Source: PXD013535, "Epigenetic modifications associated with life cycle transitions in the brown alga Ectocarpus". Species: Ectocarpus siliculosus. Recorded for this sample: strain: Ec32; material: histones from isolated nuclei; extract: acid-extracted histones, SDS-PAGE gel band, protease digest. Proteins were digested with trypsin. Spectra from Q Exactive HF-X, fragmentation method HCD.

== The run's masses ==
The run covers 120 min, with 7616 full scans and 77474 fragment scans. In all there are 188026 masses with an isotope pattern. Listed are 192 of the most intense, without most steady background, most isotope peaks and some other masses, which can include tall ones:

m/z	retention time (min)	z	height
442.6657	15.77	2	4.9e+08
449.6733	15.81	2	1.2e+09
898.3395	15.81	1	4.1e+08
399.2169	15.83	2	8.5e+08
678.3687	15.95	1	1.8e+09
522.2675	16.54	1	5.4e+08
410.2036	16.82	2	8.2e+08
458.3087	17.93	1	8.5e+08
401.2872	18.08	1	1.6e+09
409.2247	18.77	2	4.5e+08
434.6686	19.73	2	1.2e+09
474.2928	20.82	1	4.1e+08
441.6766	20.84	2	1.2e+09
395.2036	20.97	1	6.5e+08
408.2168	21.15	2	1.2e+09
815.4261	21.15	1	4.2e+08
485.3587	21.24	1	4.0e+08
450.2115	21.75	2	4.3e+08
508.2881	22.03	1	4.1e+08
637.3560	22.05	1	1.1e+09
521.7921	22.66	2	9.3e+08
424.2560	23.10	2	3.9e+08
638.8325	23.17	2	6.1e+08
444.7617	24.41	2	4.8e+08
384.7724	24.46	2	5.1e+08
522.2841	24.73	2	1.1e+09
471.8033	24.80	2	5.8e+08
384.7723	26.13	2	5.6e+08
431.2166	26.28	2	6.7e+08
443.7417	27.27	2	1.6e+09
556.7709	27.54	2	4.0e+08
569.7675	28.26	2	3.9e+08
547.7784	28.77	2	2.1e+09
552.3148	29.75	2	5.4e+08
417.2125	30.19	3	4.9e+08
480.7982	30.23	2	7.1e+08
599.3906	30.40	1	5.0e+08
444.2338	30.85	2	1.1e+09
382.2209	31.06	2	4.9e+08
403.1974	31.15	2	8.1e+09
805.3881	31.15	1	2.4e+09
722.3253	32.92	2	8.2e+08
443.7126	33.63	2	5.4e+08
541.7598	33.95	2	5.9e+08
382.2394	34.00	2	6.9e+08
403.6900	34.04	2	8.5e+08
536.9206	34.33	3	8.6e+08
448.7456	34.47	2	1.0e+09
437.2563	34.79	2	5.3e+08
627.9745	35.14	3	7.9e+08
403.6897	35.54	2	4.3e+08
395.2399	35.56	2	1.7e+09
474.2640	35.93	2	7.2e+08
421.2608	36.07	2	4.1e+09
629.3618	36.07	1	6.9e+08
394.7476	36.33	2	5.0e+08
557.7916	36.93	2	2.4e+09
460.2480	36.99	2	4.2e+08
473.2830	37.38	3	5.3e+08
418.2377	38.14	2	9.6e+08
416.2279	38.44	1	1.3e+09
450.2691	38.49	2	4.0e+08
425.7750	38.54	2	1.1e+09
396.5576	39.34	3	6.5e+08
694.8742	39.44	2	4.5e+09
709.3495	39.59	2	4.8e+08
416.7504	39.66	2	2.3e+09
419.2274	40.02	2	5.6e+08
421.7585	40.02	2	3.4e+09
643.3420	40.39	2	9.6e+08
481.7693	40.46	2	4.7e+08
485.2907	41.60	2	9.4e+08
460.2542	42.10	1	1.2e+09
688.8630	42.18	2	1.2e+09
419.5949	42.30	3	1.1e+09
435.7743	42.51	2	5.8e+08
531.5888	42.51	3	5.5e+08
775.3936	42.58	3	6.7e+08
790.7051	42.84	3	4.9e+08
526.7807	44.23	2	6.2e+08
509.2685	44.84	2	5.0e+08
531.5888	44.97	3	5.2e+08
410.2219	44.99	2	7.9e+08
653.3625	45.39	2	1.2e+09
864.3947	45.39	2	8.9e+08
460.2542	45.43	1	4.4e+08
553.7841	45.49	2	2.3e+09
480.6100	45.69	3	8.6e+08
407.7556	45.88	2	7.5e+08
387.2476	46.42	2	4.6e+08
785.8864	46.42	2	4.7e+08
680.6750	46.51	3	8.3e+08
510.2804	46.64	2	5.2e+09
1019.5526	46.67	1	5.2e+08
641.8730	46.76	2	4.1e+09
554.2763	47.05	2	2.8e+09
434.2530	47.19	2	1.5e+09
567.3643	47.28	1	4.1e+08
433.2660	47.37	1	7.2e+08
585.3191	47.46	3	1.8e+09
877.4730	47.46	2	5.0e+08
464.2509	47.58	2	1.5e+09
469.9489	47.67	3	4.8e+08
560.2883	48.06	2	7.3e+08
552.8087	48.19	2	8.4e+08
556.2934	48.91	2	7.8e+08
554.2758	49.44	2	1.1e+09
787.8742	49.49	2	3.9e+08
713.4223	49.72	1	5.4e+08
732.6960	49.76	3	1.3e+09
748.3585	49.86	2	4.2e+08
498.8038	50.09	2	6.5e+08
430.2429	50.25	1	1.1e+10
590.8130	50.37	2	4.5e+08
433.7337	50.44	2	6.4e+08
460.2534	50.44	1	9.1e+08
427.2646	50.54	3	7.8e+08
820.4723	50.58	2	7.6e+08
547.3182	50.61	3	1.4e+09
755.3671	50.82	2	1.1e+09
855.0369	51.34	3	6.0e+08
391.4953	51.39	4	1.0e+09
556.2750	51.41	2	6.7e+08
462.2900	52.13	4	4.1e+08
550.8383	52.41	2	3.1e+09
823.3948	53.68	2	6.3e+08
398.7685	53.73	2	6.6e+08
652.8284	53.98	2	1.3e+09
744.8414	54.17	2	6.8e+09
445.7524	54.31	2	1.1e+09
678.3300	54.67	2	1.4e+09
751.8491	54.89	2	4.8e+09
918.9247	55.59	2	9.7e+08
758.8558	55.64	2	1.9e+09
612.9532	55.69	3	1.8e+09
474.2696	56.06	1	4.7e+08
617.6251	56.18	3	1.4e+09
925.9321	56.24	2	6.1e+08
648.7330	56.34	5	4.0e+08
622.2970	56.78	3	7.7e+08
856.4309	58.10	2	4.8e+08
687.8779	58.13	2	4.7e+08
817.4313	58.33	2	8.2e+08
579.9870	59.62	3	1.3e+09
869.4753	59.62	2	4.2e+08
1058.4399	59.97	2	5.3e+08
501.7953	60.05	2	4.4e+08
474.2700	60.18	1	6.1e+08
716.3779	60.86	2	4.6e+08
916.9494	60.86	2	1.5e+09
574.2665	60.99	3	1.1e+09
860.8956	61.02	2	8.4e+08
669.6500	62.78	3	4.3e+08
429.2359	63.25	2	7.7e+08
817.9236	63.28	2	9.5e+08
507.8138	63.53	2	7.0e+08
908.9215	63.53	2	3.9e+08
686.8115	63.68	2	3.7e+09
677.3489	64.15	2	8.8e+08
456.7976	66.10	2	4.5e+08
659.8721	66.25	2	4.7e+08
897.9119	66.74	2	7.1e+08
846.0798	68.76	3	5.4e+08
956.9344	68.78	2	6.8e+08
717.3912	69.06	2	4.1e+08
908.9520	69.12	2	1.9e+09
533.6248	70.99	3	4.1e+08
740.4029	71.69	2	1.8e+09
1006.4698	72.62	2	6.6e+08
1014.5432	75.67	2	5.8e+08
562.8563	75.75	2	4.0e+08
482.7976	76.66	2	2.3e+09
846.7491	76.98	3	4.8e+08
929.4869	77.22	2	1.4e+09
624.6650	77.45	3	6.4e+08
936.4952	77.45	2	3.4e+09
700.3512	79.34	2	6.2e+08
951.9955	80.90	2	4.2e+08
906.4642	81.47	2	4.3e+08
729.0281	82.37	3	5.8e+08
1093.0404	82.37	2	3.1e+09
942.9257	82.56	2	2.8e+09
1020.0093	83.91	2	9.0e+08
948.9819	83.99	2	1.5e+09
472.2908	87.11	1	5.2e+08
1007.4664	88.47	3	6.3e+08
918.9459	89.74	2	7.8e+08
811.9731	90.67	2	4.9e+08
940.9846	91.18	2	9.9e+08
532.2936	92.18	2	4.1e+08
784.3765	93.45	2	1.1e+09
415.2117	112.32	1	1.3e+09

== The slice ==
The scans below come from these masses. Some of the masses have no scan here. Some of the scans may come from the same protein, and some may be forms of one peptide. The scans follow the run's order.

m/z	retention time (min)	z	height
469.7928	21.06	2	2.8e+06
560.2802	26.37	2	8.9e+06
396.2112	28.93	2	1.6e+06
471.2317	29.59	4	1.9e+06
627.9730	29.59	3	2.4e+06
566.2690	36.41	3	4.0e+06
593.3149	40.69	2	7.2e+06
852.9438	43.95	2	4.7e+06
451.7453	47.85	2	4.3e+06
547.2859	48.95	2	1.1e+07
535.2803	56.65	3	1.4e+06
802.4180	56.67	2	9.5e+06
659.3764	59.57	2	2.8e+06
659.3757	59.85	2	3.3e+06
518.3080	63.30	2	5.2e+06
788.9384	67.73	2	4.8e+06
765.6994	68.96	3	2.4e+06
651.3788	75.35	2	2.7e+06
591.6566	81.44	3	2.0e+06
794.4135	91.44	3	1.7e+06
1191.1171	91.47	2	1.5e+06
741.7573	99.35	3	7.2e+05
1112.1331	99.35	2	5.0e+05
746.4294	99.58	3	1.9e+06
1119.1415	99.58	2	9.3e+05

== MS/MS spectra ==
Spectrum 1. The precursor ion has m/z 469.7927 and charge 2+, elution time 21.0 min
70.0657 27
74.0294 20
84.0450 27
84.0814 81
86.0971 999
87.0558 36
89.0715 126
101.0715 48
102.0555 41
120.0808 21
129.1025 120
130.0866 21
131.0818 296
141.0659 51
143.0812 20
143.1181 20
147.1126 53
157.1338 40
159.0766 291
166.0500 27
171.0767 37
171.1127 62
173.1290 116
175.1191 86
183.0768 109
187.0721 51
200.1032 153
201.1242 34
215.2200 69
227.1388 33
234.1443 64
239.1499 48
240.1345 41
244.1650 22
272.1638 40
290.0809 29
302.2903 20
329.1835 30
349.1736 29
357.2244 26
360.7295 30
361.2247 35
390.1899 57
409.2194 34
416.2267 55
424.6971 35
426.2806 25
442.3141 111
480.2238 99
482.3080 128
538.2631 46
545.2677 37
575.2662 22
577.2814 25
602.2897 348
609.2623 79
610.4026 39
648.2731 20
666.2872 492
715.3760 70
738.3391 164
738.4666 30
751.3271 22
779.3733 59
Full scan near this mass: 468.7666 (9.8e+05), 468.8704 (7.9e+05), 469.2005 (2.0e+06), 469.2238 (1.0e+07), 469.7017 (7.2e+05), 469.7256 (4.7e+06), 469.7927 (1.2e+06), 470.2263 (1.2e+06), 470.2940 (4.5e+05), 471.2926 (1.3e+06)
First choice: TVQKPIPR (0.95)
Labelled peaks:
70.07 imm. P
84.05 imm. Q-NH3
84.08 imm. K-NH3
86.10 imm. L/I
101.07 imm. Q
173.13 a2
175.12 y1
201.12 b2
329.18 b3
361.22 y6-NH3^2
482.31 y4
610.40 y5
738.47 y6
Probable second peptide in the scan: SAIGEGM[+15.9949]TR (2+), giving b2 159.08, b3 272.16, y4 480.22, y6 666.29, y7 779.37

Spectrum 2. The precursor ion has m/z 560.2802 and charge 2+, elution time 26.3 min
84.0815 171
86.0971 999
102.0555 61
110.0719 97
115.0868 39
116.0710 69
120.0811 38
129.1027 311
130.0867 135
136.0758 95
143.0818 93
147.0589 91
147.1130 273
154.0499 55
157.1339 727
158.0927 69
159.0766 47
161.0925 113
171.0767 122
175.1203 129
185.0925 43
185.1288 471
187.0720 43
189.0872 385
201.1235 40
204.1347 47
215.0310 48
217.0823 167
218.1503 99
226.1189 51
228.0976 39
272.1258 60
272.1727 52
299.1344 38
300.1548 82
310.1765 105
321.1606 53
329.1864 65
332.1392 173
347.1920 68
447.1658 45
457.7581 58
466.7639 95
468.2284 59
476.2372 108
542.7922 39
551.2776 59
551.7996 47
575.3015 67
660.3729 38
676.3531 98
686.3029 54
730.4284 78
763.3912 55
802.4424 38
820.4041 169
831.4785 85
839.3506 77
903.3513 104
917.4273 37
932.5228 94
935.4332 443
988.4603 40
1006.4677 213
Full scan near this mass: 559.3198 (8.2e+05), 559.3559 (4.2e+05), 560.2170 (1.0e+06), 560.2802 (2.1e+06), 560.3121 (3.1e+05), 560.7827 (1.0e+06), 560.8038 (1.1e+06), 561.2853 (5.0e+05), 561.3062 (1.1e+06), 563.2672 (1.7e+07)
First choice: LADGSTVEEAK (0.99)
Labelled peaks:
84.08 imm. K-NH3
86.10 imm. L/I
102.06 imm. E
129.10 y1-H2O
130.09 y1-NH3
147.11 y1
157.13 a2
159.08 AD-CO internal
161.09 ST-CO internal
171.08 ST-H2O internal
185.13 b2
187.07 AD internal
189.09 ST internal
201.12 y2-NH3
218.15 y2
300.15 b3
329.19 y3-H2O
347.19 y3
468.23 y9^2
476.24 y4
551.28 precursor-H2O^2
575.30 y5
676.35 y6
763.39 y7
820.40 y8
917.43 y9-H2O
935.43 y9
988.46 y10-H2O
1006.47 y10

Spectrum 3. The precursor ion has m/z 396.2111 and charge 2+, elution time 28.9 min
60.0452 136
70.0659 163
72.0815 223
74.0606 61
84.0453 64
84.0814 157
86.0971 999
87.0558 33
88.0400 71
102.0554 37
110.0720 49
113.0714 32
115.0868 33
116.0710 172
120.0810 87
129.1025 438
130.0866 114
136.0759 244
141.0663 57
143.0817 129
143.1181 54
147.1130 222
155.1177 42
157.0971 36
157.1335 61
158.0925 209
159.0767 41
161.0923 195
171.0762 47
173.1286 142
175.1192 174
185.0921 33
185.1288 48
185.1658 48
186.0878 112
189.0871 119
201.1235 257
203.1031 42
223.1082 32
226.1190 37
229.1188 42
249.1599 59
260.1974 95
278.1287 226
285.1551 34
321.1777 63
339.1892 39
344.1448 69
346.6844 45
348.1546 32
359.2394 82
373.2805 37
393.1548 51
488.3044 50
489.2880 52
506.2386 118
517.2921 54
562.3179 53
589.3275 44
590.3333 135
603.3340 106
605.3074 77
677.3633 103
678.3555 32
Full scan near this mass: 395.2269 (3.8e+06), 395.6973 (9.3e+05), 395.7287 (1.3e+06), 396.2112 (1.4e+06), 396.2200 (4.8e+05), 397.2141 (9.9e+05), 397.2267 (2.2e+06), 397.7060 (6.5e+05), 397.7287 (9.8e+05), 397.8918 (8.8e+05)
First choice: STDDIIK (0.99)
Labelled peaks:
60.05 a1
74.06 imm. T
84.08 imm. K-NH3
86.10 imm. L/I
88.04 imm. D
129.10 y1-H2O
130.09 y1-NH3
147.11 y1
161.09 a2
171.08 b2-H2O
189.09 b2
260.20 y2
344.14 DDI internal
373.28 y3
488.30 y4
603.33 y5

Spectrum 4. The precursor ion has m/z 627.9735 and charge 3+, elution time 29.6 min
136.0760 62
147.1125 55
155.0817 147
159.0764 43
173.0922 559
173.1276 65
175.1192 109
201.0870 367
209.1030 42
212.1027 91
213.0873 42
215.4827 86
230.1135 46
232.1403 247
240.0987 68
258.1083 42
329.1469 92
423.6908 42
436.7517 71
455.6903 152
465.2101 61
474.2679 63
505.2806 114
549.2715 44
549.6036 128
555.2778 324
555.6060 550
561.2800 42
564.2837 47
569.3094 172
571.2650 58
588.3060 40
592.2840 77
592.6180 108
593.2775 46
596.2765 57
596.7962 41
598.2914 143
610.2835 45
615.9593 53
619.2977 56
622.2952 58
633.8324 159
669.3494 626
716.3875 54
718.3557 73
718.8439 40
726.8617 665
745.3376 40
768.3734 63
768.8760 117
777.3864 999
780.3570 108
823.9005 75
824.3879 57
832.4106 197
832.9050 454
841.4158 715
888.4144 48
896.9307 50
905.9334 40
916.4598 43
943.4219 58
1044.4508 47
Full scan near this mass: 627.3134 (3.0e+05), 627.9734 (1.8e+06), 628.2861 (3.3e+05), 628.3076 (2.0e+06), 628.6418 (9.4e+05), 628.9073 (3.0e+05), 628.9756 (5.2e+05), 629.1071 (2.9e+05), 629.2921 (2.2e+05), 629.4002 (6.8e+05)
First choice: AEQTDAEQHRLELEGR (0.99)
Labelled peaks:
173.09 a2
175.12 y1
201.09 b2
212.10 QT-H2O internal
230.11 QT internal
232.14 y2
240.10 EQ-H2O internal
258.11 EQ internal
329.15 b3
436.75 y7^2
474.27 y4
505.28 y8^2
561.28 y14^3
569.31 y9^2
622.30 precursor-NH3^3
633.83 y10^2
669.35 y11^2
716.39 y6
718.36 y12-NH3^2
726.86 y12^2
768.37 y13-H2O^2
768.88 y13-NH3^2
777.39 y13^2
832.41 y14-H2O^2
832.91 y14-NH3^2
841.42 y14^2
896.93 y15-H2O^2
905.93 y15^2

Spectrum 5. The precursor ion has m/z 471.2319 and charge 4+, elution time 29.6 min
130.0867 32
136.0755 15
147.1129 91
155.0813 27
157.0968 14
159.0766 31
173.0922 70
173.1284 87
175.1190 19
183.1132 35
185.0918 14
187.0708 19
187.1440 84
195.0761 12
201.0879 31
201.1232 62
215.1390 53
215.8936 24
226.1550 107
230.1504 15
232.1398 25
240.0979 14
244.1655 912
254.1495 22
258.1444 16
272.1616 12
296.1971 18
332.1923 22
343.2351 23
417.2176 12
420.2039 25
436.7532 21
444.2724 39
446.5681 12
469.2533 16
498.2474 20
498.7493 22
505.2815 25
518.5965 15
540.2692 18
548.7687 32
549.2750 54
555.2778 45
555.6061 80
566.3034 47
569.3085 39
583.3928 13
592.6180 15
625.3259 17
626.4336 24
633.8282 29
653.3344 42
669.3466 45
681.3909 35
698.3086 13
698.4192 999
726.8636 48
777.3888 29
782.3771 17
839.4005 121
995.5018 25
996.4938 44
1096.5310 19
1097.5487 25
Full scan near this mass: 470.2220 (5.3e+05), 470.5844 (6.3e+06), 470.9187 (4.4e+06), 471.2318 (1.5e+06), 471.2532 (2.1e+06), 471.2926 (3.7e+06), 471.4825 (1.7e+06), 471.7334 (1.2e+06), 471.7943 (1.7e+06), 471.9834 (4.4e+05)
Same neutral mass as scan 4, in a different charge state and at about the same time. Shared peaks include that scan's y2, y7^2, y8^2, y9^2, y10^2, y11^2, y12^2 and y13^2.
First choice: AEQTDAEQHRLELEGR (0.90)
Labelled peaks:
173.09 a2
175.12 y1
201.09 b2
232.14 y2
436.75 y7^2
446.57 y11^3
505.28 y8^2
518.60 y13^3
569.31 y9^2
625.33 y10-NH3^2
633.83 y10^2
669.35 y11^2
726.86 y12^2
777.39 y13^2

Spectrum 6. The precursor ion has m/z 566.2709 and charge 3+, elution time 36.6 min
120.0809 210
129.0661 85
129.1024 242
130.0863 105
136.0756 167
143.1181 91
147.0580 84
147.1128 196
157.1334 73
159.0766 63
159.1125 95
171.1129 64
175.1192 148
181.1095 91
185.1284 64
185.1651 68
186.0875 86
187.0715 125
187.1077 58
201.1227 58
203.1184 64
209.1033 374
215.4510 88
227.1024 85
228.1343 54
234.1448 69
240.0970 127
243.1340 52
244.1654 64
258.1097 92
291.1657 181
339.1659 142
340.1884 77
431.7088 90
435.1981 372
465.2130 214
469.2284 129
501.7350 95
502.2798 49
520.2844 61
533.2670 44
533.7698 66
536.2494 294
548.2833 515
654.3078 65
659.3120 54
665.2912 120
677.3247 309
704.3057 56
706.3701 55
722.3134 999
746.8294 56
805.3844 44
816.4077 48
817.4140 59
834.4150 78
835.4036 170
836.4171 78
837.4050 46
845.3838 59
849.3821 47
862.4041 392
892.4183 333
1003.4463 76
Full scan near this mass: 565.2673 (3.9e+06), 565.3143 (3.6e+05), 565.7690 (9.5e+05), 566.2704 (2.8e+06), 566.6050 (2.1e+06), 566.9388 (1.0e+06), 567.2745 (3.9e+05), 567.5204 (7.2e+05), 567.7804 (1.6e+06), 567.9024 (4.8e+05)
First choice: HAPEIEQGLGEAC[+71.0371]GSK (0.90)
Labelled peaks:
129.10 y1-H2O
130.09 y1-NH3
143.12 GL-CO internal
147.11 y1
159.08 GE-CO internal
171.11 GL internal
181.11 a2
186.09 QG internal
187.07 GE internal
209.10 b2
227.10 PE internal
228.13 GLG internal
234.14 y2
240.10 EQ-H2O internal
243.13 EI internal
258.11 EQ internal
291.17 y3
339.17 b6^2
340.19 PEI internal
431.71 b8^2
435.20 b4
465.21 y4
469.23 PEIE internal
501.74 y10-H2O^2
520.28 a5
536.25 y5
548.28 b5
654.31 PEIEQG internal
659.31 b6-H2O
665.29 y6
677.32 b6
704.31 y7-H2O
722.31 y7
805.38 b7
834.42 a8
835.40 y8
845.38 b8-NH3
862.40 b8
892.42 y9
1003.45 y10-NH3

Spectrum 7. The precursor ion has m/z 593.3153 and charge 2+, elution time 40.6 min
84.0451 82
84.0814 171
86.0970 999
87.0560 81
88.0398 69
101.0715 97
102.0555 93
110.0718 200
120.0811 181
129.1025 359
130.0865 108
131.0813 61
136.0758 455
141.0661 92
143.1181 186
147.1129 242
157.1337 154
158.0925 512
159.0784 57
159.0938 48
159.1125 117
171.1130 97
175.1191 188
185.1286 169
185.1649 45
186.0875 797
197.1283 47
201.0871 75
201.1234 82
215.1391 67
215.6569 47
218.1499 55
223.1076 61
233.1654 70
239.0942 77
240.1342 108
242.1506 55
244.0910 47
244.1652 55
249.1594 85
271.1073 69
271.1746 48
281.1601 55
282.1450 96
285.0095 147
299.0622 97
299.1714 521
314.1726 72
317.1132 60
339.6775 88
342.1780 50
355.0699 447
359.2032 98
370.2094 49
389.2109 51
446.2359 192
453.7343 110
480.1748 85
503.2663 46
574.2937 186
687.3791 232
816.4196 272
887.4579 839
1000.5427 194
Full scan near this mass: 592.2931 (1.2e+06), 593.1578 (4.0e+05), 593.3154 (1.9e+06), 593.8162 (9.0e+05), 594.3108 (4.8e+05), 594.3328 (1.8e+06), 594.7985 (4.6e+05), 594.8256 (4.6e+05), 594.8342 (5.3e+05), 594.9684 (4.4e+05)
First choice: NAIAELQSPSR (0.99)
Labelled peaks:
84.05 imm. E-H2O
86.10 imm. L/I
87.06 a1
101.07 imm. Q
102.06 imm. E
157.13 AI-CO internal
158.09 a2
159.09 a2 iso1
175.12 y1
185.13 AI internal
186.09 b2
201.09 AE internal
242.15 LQ internal
271.17 a3
281.16 b3-H2O
282.15 b3-NH3
299.17 b3
314.17 IAE internal
342.18 y3-NH3
359.20 y3
370.21 b4
446.24 y4
574.29 y5
687.38 y6
816.42 y7
887.46 y8
1000.54 y9

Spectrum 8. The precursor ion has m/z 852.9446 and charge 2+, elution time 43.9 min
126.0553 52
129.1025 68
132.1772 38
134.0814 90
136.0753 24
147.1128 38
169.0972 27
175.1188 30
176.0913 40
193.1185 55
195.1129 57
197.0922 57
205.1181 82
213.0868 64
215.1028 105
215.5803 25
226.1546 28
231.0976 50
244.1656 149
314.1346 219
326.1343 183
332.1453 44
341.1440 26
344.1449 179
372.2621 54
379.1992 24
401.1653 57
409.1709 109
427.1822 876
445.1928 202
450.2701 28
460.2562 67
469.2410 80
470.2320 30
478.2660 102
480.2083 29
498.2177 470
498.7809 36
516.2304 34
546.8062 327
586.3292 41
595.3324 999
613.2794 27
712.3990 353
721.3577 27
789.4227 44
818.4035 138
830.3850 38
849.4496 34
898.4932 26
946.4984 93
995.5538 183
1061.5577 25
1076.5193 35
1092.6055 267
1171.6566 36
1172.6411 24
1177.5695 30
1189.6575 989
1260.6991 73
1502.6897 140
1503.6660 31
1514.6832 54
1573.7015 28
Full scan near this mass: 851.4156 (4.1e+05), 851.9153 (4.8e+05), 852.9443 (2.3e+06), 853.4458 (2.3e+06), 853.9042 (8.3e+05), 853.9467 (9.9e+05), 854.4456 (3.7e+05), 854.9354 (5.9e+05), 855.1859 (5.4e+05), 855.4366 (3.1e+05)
First choice: [+42.0106]-ATETAPPPSVPGADKPK (0.99)
Labelled peaks:
129.10 y1-H2O
147.11 y1
169.10 AP internal
195.11 PP internal
197.09 b2-H2O
213.09 TE-H2O internal
215.10 b2
226.15 y2-H2O
231.10 TE internal
244.17 y2
314.13 TET-H2O internal
326.13 b3-H2O
332.15 TET internal
341.14 PGAD internal
344.14 b3
372.26 y3
379.20 PPPS internal
427.18 b4-H2O
445.19 b4
469.24 PGADK internal
478.27 PPPSV internal
498.22 b5-H2O
516.23 b5
546.81 y11^2
586.33 y12-H2O^2
595.33 y12^2
613.28 b6
712.40 y7
898.49 y9
995.55 y10
1092.61 y11
1171.66 y12-H2O
1172.64 y12-NH3
1189.66 y12
1260.70 y13

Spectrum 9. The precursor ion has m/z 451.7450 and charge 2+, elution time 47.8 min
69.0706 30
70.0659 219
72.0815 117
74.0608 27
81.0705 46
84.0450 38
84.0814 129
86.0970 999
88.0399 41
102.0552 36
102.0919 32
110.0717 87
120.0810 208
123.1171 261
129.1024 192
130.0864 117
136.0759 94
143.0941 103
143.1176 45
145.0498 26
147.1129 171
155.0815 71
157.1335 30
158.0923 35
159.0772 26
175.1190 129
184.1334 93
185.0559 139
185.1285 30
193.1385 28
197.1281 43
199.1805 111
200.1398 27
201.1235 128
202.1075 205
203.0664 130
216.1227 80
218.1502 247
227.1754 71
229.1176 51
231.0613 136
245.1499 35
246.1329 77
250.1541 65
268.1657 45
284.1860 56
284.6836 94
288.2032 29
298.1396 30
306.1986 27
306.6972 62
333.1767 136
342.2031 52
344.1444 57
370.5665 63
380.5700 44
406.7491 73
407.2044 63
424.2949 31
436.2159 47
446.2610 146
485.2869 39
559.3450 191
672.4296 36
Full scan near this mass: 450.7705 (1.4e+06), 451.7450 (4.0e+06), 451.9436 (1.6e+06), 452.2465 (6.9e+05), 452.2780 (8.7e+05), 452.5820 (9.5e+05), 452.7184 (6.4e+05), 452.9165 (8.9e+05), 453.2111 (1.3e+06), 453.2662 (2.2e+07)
First choice: DDIIIDAK (0.99)
Labelled peaks:
84.08 imm. K-NH3
86.10 imm. L/I
88.04 a1
129.10 y1-H2O
130.09 y1-NH3
147.11 y1
199.18 II-CO internal
200.14 y2-H2O
201.12 y2-NH3
203.07 a2
218.15 y2
227.18 II internal
229.12 DI internal
231.06 b2
333.18 y3
342.20 DII internal
344.14 b3
446.26 y4
559.35 y5
672.43 y6

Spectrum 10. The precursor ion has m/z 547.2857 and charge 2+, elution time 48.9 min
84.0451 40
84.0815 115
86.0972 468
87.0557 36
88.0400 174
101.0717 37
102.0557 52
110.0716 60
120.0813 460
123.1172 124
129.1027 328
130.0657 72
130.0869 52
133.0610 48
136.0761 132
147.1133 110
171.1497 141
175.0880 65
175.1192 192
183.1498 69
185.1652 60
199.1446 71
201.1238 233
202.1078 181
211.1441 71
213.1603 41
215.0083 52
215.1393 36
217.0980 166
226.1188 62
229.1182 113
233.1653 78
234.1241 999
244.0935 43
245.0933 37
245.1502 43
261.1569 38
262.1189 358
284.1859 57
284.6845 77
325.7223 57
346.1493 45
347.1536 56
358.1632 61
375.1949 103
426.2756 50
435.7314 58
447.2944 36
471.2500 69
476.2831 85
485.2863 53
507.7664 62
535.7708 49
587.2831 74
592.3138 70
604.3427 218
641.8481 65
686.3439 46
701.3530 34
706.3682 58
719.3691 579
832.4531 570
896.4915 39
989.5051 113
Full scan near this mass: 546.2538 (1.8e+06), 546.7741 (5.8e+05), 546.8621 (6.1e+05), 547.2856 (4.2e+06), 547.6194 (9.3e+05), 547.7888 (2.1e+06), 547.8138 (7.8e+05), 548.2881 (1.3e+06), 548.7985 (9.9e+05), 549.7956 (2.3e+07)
First choice: NFIDQTSIR (0.99)
Labelled peaks:
84.05 imm. Q-NH3
86.10 imm. L/I
87.06 a1
88.04 imm. D
101.07 imm. Q
120.08 imm. F
175.12 y1
201.12 SI internal
229.12 ID internal
234.12 a2
244.09 DQ internal
245.09 b2-NH3
262.12 b2
476.28 y4
604.34 y5
701.35 y6-H2O
719.37 y6
832.45 y7

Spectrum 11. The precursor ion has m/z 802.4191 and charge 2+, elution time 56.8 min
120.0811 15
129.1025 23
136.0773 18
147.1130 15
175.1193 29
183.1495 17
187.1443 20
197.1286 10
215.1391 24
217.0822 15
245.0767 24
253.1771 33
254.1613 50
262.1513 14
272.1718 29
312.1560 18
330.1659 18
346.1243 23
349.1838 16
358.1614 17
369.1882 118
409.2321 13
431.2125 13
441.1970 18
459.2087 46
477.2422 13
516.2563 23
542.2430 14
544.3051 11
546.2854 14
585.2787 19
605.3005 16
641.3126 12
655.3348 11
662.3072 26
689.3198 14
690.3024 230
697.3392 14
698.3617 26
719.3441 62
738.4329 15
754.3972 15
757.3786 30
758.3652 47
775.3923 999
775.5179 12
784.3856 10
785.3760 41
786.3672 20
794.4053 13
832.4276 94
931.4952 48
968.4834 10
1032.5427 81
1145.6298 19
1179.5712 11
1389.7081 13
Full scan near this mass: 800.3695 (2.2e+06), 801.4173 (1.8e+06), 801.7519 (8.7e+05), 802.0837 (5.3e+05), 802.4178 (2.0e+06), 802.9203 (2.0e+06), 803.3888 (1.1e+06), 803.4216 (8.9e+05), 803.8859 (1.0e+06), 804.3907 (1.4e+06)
First choice: LTDELTVLNQQSSR (0.99)
Labelled peaks:
175.12 y1
187.14 a2
197.13 b2-H2O
215.14 b2
262.15 y2
312.16 b3-H2O
330.17 b3
346.12 TDE internal
349.18 y3
358.16 DEL internal
431.21 a4
441.20 b4-H2O
459.21 b4
477.24 y4
605.30 y5
655.33 b6-H2O
719.34 y6
754.40 b7-H2O
832.43 y7
931.50 y8
1032.54 y9
1145.63 y10
1389.71 y12

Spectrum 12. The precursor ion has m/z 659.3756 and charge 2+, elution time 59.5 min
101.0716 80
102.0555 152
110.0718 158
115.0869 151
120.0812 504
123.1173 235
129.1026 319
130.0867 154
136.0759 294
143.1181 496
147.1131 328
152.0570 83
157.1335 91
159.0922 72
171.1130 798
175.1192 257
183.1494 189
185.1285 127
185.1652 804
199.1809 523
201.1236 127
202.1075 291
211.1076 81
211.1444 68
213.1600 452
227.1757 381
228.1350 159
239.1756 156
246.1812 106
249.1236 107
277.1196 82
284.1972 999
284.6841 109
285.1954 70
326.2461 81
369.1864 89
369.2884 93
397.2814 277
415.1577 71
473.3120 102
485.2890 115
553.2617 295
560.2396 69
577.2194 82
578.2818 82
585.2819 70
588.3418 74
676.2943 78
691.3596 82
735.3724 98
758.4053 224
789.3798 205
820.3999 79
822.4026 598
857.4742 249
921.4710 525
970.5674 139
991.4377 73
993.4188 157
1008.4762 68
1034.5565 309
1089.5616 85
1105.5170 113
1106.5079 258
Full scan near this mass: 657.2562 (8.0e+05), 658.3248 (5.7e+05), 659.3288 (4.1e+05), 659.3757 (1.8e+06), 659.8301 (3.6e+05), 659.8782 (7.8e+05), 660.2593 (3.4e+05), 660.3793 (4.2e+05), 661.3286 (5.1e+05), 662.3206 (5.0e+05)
First choice: AVILVSM[+15.9949]DNLVK (0.99)
Labelled peaks:
129.10 y1-H2O
130.09 y1-NH3
143.12 a2
147.11 y1
171.11 b2
246.18 y2
284.20 b3
326.25 VIL internal
369.29 a4
397.28 b4
473.31 y4
588.34 y5
735.37 y6
758.41 y7-CH4SO
822.40 y7
857.47 y8-CH4SO
921.47 y8
1034.56 y9

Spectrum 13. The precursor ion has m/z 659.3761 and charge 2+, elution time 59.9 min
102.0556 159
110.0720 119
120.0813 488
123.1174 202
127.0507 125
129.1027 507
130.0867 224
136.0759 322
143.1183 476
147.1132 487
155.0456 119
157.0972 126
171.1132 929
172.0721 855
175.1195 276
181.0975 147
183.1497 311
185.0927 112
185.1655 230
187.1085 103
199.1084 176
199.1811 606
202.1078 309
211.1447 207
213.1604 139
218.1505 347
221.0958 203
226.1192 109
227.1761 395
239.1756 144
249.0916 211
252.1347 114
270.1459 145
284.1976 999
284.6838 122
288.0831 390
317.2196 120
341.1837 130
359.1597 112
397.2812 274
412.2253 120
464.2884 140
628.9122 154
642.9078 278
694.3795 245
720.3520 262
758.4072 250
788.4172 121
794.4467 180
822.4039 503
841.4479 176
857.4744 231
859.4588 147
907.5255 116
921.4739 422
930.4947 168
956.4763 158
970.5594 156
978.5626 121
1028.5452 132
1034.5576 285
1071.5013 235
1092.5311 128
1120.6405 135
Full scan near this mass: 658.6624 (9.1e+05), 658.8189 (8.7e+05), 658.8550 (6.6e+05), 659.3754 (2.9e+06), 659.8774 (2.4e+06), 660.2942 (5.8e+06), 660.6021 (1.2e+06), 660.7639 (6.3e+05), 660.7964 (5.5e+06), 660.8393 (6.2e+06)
The same precursor as scan 12 and at about the same time. Recurring here: that scan's b2, b3, b4, y1, y7, y8 and y9.
First choice: AVILVSM[+15.9949]DNLVK (0.90)
Labelled peaks:
129.10 y1-H2O
130.09 y1-NH3
143.12 a2
147.11 y1
171.11 b2
284.20 b3
397.28 b4
758.41 y7-CH4SO
822.40 y7
857.47 y8-CH4SO
921.47 y8
970.56 y9-CH4SO
1034.56 y9
Probable second peptide in the scan: M[+15.9949]TDDFTEFVAK (2+), giving y2 218.15, b2 249.09, y3 317.22, y4 464.29, y6 694.38, y7 841.45, y8 956.48, y9 1071.50

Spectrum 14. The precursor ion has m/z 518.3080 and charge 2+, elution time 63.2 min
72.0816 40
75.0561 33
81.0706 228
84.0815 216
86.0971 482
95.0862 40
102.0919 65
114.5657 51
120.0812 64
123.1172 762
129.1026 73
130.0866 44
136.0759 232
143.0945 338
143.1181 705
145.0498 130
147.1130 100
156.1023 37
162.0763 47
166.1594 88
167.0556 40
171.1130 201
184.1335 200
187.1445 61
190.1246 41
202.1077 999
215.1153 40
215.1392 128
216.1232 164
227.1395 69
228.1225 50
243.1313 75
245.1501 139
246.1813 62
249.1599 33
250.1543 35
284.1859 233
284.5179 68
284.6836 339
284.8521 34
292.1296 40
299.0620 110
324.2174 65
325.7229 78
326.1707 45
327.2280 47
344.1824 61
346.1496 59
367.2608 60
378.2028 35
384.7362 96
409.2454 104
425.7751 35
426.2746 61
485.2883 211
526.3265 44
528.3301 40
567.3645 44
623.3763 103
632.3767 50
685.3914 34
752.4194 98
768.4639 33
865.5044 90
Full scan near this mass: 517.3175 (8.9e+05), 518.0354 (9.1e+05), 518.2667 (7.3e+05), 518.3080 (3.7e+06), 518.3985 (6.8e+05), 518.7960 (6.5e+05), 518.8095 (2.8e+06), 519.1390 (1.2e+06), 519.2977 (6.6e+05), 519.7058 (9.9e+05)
First choice: GILETIYVK (0.99)
Labelled peaks:
72.08 imm. V
84.08 imm. K-NH3
86.10 imm. L/I
129.10 y1-H2O
130.09 y1-NH3
136.08 imm. Y
143.12 a2
147.11 y1
171.11 b2
246.18 y2
326.17 LET-H2O internal
344.18 LET internal
378.20 TIY internal
409.25 y3
623.38 y5
752.42 y6
865.50 y7

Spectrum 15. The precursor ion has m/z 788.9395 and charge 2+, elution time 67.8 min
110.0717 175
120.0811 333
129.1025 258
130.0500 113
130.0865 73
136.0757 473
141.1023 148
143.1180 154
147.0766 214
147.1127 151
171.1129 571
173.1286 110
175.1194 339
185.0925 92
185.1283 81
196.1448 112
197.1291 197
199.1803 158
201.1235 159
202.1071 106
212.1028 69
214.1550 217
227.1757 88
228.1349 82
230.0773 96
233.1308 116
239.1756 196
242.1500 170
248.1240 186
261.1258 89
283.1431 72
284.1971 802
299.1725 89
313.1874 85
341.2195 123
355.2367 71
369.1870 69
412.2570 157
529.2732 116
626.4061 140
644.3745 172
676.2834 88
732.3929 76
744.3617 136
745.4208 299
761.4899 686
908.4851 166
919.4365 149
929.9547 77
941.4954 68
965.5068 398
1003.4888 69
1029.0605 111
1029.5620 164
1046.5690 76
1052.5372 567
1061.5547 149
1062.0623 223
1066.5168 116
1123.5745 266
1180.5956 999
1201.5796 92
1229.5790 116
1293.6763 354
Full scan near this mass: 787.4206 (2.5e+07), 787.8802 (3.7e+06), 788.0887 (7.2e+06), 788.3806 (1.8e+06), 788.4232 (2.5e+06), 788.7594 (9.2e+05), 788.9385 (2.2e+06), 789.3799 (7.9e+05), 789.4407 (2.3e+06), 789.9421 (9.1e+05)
First choice: VAILGASGYTGAELVR (0.99)
Labelled peaks:
136.08 imm. Y
143.12 a2
171.11 b2
175.12 y1
185.13 AI internal
199.18 IL-CO internal
227.18 IL internal
242.15 LGA internal
284.20 b3
355.24 AILG internal
644.37 y6
745.42 y7
908.49 y8
965.51 y9
1052.54 y10
1061.55 b12
1123.57 y11
1180.60 y12
1293.68 y13

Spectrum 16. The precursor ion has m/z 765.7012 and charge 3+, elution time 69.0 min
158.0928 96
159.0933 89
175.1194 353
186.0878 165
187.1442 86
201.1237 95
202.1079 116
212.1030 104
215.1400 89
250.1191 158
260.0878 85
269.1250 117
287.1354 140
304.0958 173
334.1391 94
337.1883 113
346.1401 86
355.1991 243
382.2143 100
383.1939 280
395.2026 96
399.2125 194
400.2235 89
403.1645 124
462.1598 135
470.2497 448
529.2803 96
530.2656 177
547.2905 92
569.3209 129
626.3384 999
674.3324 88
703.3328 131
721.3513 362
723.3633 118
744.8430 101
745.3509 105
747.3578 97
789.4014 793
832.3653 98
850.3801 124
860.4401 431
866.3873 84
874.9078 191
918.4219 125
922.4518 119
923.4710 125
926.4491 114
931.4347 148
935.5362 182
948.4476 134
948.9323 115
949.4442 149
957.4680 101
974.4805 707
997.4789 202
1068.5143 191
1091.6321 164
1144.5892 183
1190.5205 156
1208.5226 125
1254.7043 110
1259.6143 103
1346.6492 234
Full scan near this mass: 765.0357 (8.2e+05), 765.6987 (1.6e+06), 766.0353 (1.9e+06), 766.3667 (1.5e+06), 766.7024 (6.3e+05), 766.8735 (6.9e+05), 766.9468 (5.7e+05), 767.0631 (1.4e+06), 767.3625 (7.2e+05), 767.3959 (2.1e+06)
First choice: QGTLFC[+71.0371]EVSDGINAYGVASHR (0.75); alternatively anything else (0.25)
Labelled peaks:
158.09 a2
175.12 y1
186.09 b2
187.14 TL-CO internal
215.14 TL internal
260.09 SDG internal
269.13 b3-H2O
287.14 b3
304.10 C[+71.0371]E internal
382.21 b4-H2O
383.19 b4-NH3
395.20 y7^2
399.21 y3
400.22 b4
403.16 C[+71.0371]EV internal
470.25 y4
529.28 b5-H2O
530.27 b5-NH3
547.29 b5
569.32 y5
626.34 y6
703.33 b6-H2O
723.36 y14^2
789.40 y7
832.37 b7-H2O
850.38 b7
860.44 y8
866.39 y16-NH3^2
874.91 y16^2
931.43 b8-H2O
948.45 y17^2
949.44 b8
957.47 y9-NH3
974.48 y9
1144.59 y11
1190.52 b11-H2O
1208.52 b11
1259.61 y12
1346.65 y13

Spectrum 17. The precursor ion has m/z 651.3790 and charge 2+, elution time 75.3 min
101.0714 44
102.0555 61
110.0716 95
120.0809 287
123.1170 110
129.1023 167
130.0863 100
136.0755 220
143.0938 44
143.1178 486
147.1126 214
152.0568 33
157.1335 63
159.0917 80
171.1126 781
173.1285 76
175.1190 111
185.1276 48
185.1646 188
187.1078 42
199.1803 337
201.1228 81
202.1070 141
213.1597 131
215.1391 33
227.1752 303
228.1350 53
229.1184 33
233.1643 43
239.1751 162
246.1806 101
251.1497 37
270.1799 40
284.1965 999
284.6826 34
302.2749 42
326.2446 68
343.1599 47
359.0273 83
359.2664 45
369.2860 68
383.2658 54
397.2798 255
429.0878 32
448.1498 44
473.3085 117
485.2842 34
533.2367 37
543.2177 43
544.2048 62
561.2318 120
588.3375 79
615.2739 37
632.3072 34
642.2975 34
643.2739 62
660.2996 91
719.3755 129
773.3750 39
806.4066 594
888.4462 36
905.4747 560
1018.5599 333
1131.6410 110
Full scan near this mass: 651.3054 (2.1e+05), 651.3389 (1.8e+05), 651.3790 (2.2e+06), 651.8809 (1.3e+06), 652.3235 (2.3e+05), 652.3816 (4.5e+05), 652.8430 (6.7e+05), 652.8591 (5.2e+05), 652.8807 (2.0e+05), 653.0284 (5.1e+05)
Against scan 12, this peptide measures about 15.99 Da lighter. Recurring here: scan 12's b2, b3, b4, y1, y2, y4 and y5. Moved by the same mass: that scan's y6 to 719.38, y7 to 806.41, y8 to 905.47, y9 to 1018.56.
First choice: AVILVSMDNLVK (0.99)
Labelled peaks:
129.10 y1-H2O
130.09 y1-NH3
143.12 a2
147.11 y1
171.11 b2
185.16 VI-CO internal
187.11 VS internal
199.18 IL-CO internal
213.16 VI internal
227.18 IL internal
228.14 NL internal
246.18 y2
284.20 b3
326.24 VIL internal
343.16 DNL internal
359.27 y3
369.29 a4
397.28 b4
448.15 SMDN internal
473.31 y4
588.34 y5
719.38 y6
806.41 y7
888.45 y8-NH3
905.47 y8
1018.56 y9
1131.64 y10

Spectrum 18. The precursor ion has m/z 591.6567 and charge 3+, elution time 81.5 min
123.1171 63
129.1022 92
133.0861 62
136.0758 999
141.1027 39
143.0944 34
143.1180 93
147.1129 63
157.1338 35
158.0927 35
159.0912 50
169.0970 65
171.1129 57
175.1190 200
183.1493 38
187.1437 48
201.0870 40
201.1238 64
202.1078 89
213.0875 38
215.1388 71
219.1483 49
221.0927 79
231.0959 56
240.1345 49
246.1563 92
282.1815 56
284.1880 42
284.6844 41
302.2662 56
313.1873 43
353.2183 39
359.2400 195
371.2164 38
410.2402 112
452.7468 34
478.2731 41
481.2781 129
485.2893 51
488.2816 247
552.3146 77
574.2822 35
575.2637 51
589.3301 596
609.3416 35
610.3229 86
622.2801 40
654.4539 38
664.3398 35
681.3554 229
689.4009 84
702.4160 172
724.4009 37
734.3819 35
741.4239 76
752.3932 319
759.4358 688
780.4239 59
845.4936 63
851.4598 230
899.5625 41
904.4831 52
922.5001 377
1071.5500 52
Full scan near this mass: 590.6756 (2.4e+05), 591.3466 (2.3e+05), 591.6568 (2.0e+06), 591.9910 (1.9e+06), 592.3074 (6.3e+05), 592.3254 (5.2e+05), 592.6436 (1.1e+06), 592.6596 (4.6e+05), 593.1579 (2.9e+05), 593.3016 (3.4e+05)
First choice: APALQAEAVYGLTELAR (0.99)
Labelled peaks:
136.08 imm. Y
141.10 a2
143.12 AV-CO internal
158.09 y1-NH3
169.10 b2
171.11 AV internal
175.12 y1
187.14 LT-CO internal
201.09 AE internal
213.09 TE-H2O internal
215.14 LT internal
221.09 YG internal
231.10 TE internal
240.13 b3
246.16 y2
282.18 PAL internal
313.19 ALQ internal
353.22 b4
359.24 y3
371.22 y7-H2O^2
410.24 PALQ internal
452.75 y8-H2O^2
481.28 b5
488.28 y4
552.31 b6
589.33 y5
610.32 PALQAE internal
681.36 b7
702.42 y6
724.40 a8
734.38 b8-H2O
741.42 y7-H2O
752.39 b8
759.44 y7
851.46 b9
904.48 y8-H2O
922.50 y8
1071.55 b11

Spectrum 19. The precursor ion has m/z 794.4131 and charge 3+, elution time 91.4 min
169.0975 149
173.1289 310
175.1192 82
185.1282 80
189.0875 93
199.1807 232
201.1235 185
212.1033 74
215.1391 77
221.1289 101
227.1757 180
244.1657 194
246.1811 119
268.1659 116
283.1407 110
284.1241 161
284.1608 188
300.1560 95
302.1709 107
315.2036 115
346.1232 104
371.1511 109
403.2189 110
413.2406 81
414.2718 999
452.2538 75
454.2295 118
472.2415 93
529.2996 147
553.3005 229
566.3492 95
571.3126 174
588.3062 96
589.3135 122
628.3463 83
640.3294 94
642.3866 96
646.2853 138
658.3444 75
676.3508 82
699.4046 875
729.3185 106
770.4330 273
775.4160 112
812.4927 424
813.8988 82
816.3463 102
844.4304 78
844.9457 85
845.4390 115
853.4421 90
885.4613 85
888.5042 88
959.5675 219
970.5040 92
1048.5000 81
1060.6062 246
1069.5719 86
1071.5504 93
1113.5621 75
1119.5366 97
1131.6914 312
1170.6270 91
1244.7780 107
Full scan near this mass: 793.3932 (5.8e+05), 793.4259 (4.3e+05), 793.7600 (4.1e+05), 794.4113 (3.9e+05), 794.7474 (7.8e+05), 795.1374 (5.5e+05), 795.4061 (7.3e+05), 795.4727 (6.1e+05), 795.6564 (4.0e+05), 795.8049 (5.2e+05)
First choice: TSLTSVSPGESFQTFLGIDPAVK (0.99)
Labelled peaks:
169.10 PA internal
173.13 SL-CO internal
189.09 b2
201.12 SL internal
215.14 LT internal
246.18 y2
268.17 PAV internal
284.12 PGE internal
284.16 b3-H2O
302.17 b3
403.22 b4
414.27 y4
472.24 b5-H2O
529.30 y5
571.31 b6-H2O
589.31 b6
642.39 y6
646.29 PGESFQ internal
658.34 b7-H2O
676.35 b7
699.40 y7
812.49 y8
844.43 y16-H2O^2
853.44 y16^2
959.57 y9
1060.61 y10

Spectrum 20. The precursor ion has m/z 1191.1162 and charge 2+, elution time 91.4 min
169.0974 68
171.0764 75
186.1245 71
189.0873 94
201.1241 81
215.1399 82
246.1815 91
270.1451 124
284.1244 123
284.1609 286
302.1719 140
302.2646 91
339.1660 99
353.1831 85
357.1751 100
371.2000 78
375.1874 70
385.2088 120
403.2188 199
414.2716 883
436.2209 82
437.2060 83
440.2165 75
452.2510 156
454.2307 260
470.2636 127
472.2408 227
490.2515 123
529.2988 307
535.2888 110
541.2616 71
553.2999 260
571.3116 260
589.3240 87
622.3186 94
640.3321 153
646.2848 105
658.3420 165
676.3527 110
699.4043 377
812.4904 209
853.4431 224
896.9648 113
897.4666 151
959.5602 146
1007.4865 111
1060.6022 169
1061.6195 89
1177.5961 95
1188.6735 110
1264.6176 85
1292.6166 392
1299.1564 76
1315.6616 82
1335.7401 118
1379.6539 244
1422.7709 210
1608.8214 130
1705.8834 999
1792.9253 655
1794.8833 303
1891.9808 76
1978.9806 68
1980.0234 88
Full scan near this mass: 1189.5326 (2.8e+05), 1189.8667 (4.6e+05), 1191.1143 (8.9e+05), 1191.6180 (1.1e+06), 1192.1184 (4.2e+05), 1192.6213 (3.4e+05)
The same neutral mass as scan 19, at another charge and at about the same time. Shared peaks include scan 19's y2, y4, y5, y7, y8, y9, y10 and y16^2.
First choice: TSLTSVSPGESFQTFLGIDPAVK (0.99)
Labelled peaks:
169.10 PA internal
171.08 b2-H2O
189.09 b2
201.12 SL internal
215.14 LT internal
246.18 y2
284.12 PGE internal
284.16 b3-H2O
302.17 b3
375.19 TSVS internal
385.21 b4-H2O
403.22 b4
414.27 y4
472.24 b5-H2O
490.25 b5
529.30 y5
571.31 b6-H2O
589.32 b6
646.28 PGESFQ internal
658.34 b7-H2O
676.35 b7
699.40 y7
812.49 y8
853.44 y16^2
896.96 y17^2
897.47 y17^2 iso1
959.56 y9
1060.60 y10
1188.67 y11
1335.74 y12
1422.77 y13
1608.82 y15
1705.88 y16
1792.93 y17
1891.98 y18

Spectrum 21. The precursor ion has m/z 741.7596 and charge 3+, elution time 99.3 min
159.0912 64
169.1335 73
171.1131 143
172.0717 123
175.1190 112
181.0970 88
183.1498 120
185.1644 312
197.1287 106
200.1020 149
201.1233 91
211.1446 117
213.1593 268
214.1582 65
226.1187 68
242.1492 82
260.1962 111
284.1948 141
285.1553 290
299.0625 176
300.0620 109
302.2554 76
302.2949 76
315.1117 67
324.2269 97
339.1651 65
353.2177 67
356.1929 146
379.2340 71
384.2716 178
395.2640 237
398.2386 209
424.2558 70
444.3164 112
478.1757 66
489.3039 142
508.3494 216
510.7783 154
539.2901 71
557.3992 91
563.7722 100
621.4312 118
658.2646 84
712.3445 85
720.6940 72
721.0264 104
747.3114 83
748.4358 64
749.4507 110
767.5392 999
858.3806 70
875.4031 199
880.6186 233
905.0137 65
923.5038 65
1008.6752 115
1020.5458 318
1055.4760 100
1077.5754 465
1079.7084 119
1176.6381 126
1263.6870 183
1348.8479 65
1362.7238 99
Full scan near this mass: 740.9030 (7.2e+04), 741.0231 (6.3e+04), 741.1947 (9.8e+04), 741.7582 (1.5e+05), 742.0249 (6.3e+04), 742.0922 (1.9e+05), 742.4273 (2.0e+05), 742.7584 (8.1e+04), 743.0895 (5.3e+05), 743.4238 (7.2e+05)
First choice: LVANPGC[+57.0215]YPTAAQLPLIALLK (0.99)
Labelled peaks:
185.16 a2
213.16 b2
260.20 y2
284.19 b3
285.16 VAN internal
315.11 PGC[+57.0215] internal
324.23 LPL internal
384.27 y7^2
395.26 PLIA internal
398.24 b4
444.32 y4
478.18 PGC[+57.0215]Y internal
508.35 PLIAL internal
557.40 y5
621.43 PLIALL internal
712.34 b7
767.54 y7
858.38 b8-NH3
875.40 b8
880.62 y8
1008.68 y9
1079.71 y10
1348.85 y13

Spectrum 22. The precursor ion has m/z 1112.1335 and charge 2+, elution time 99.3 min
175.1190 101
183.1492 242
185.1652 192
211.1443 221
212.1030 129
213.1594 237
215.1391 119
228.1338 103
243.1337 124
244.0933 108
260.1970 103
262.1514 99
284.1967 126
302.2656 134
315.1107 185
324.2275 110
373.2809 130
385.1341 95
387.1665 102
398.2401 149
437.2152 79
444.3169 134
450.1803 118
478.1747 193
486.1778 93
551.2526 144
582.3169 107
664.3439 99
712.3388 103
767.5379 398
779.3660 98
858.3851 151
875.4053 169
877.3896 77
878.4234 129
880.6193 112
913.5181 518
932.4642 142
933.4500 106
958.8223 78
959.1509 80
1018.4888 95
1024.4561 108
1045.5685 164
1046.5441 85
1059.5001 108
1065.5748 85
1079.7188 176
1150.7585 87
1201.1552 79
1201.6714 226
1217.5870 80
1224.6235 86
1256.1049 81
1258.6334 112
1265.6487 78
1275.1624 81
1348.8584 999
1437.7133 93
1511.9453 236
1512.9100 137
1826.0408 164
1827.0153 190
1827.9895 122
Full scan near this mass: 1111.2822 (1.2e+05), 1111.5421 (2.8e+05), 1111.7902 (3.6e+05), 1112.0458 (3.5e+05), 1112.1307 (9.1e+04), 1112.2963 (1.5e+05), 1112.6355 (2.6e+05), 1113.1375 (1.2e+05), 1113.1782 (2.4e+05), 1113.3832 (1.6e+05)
The same neutral mass as scan 21, at another charge and at about the same time. Recurring here: scan 21's b7, b8, y2, y4, y7, y8, y10 and y13.
First choice: LVANPGC[+57.0215]YPTAAQLPLIALLK (0.99)
Labelled peaks:
183.15 LP-CO internal
185.17 a2
211.14 LP internal
212.10 NP internal
213.16 b2
260.20 y2
284.20 b3
315.11 PGC[+57.0215] internal
324.23 LPL internal
373.28 y3
398.24 b4
444.32 y4
478.17 PGC[+57.0215]Y internal
712.34 b7
767.54 y7
858.39 b8-NH3
875.41 b8
880.62 y8
913.52 y17^2
1079.72 y10
1150.76 y11
1348.86 y13
1826.04 y17

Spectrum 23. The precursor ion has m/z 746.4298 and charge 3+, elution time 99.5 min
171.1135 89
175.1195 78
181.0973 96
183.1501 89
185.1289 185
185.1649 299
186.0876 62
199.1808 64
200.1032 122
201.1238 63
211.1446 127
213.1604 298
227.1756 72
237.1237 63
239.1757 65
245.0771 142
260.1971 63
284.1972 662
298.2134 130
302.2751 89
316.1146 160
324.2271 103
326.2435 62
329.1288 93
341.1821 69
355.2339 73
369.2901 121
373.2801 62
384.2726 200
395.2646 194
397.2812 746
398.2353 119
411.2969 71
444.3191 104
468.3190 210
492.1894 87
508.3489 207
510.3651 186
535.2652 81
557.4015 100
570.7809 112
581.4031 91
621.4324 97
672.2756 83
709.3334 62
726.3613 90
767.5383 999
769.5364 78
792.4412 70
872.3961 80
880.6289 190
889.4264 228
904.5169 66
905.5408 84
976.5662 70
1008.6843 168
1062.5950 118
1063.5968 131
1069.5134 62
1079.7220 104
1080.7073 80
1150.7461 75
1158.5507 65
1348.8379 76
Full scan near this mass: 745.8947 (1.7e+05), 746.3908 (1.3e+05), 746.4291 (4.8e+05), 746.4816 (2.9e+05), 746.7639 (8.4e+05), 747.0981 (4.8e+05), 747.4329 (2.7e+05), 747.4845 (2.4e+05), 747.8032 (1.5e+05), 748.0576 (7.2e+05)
Against scan 21, the neutral mass is about 14.01 Da heavier. Recurring here: scan 21's y4, y5, y7, y7^2, y8, y9, y10 and y13. Moved by the same mass: that scan's b7 to 726.36, b8 to 889.43.
First choice: LVANPGC[+71.0371]YPTAAQLPLIALLK (0.70); alternatively anything else (0.30)
Labelled peaks:
171.11 VA internal
183.15 LP-CO internal
185.13 IA internal
185.16 a2
186.09 AN internal
199.18 LI-CO internal
200.10 AQ internal
211.14 LP internal
213.16 b2
227.18 LI internal
260.20 y2
284.20 b3
298.21 LIA internal
324.23 LPL internal
329.13 PGC[+71.0371] internal
341.18 PTAA internal
373.28 y3
384.27 y7^2
395.26 PLIA internal
398.24 b4
411.30 LIAL internal
444.32 y4
492.19 PGC[+71.0371]Y internal
508.35 PLIAL internal
557.40 y5
621.43 PLIALL internal
709.33 b7-NH3
726.36 b7
767.54 y7
872.40 b8-NH3
880.63 y8
889.43 b8
1008.68 y9
1062.60 y20^2
1069.51 b10-H2O
1079.72 y10
1150.75 y11
1158.55 b11
1348.84 y13

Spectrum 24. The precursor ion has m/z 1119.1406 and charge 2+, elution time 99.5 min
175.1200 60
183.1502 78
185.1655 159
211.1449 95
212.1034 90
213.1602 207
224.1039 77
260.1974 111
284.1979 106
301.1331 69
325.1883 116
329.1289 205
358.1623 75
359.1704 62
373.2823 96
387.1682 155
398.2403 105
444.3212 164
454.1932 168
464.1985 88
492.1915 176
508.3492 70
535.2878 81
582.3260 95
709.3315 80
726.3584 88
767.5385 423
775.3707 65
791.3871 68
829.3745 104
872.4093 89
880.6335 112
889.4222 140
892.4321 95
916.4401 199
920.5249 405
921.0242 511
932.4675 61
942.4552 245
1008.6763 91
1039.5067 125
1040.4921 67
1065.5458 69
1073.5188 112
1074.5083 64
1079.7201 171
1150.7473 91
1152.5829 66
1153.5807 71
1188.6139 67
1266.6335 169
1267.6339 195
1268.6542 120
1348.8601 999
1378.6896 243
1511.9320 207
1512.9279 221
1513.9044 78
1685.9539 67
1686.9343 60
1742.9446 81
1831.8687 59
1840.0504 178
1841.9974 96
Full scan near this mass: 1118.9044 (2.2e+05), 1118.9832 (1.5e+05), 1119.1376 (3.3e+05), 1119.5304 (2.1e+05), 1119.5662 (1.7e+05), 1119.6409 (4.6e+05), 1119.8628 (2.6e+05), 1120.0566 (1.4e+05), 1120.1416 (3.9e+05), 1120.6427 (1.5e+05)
Relative to scan 21, this peptide measures about 14.01 Da heavier. The peaks in common include scan 21's b4, y2, y4, y7, y8, y9, y10 and y13. Moved by the same mass: that scan's b7 to 726.36, b8 to 889.42.
First choice: LVANPGC[+71.0371]YPTAAQLPLIALLK (0.90)
Labelled peaks:
183.15 LP-CO internal
185.17 a2
211.14 LP internal
212.10 NP internal
213.16 b2
260.20 y2
284.20 b3
329.13 PGC[+71.0371] internal
373.28 y3
398.24 b4
444.32 y4
492.19 PGC[+71.0371]Y internal
508.35 PLIAL internal
535.29 b6-NH3
582.33 PTAAQL internal
709.33 b7-NH3
726.36 b7
767.54 y7
872.41 b8-NH3
880.63 y8
889.42 b8
920.52 y17^2
921.02 y17^2 iso1
1008.68 y9
1079.72 y10
1150.75 y11
1348.86 y13
1511.93 y14
1512.93 y14 iso1
1685.95 y15
1840.05 y17

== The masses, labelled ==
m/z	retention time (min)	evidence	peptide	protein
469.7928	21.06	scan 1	TVQKPIPR	DUF4139 domain-containing protein (D8LRN8)
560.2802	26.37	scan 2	LADGSTVEEAK	NAG-PR
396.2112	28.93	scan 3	STDDIIK	DUF4139 domain-containing protein (D8LRN8)
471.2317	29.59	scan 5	AEQTDAEQHRLELEGR	DUF4139 domain-containing protein (D8LRN8)
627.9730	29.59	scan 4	AEQTDAEQHRLELEGR	DUF4139 domain-containing protein (D8LRN8)
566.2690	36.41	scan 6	HAPEIEQGLGEAC[+71.0371]GSK	NAG-PR
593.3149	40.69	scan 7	NAIAELQSPSR	DUF4139 domain-containing protein (D8LRN8)
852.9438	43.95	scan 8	[+42.0106]-ATETAPPPSVPGADKPK	DUF4139 domain-containing protein (D8LRN8)
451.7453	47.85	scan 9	DDIIIDAK	NAG-PR
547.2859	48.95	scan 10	NFIDQTSIR	DUF4139 domain-containing protein (D8LRN8)
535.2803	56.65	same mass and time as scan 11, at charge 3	LTDELTVLNQQSSR	DUF4139 domain-containing protein (D8LRN8)
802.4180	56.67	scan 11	LTDELTVLNQQSSR	DUF4139 domain-containing protein (D8LRN8)
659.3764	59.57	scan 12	AVILVSM[+15.9949]DNLVK	NAG-PR
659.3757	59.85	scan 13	AVILVSM[+15.9949]DNLVK	NAG-PR
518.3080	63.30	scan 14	GILETIYVK	NAG-PR
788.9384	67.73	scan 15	VAILGASGYTGAELVR	NAG-PR
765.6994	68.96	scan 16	QGTLFC[+71.0371]EVSDGINAYGVASHR (uncertain)	NAG-PR, if the peptide is right
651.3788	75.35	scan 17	AVILVSMDNLVK	NAG-PR
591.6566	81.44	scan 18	APALQAEAVYGLTELAR	NAG-PR
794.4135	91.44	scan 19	TSLTSVSPGESFQTFLGIDPAVK	DUF4139 domain-containing protein (D8LRN8)
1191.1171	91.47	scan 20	TSLTSVSPGESFQTFLGIDPAVK	DUF4139 domain-containing protein (D8LRN8)
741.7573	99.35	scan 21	LVANPGC[+57.0215]YPTAAQLPLIALLK	NAG-PR
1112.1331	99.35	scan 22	LVANPGC[+57.0215]YPTAAQLPLIALLK	NAG-PR
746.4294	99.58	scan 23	LVANPGC[+71.0371]YPTAAQLPLIALLK (uncertain)	NAG-PR, if the peptide is right
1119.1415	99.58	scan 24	LVANPGC[+71.0371]YPTAAQLPLIALLK	NAG-PR

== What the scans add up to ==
- Scans 1, 3, 4, 5, 7, 8, 10, 11, 19 and 20: 8 peptides of DUF4139 domain-containing protein (Esi_0069_0073, D8LRN8). These scans cover residues 2-18, 67-75, 121-134, 155-170, 174-184, 292-299, 461-483 and 532-538 of its 635 residues.
- Scans 2, 6, 9, 12, 13, 14, 15, 17, 18, 21, 22 and 24: 8 peptides of N-acetyl-gamma-glutamyl-phosphate reductase (NAG-PR, D8LSF8). These scans cover residues 13-28, 128-144, 152-172, 179-186, 219-234, 250-269 and 315-326 of its 355 residues. Scans 16 and 23 may belong here too.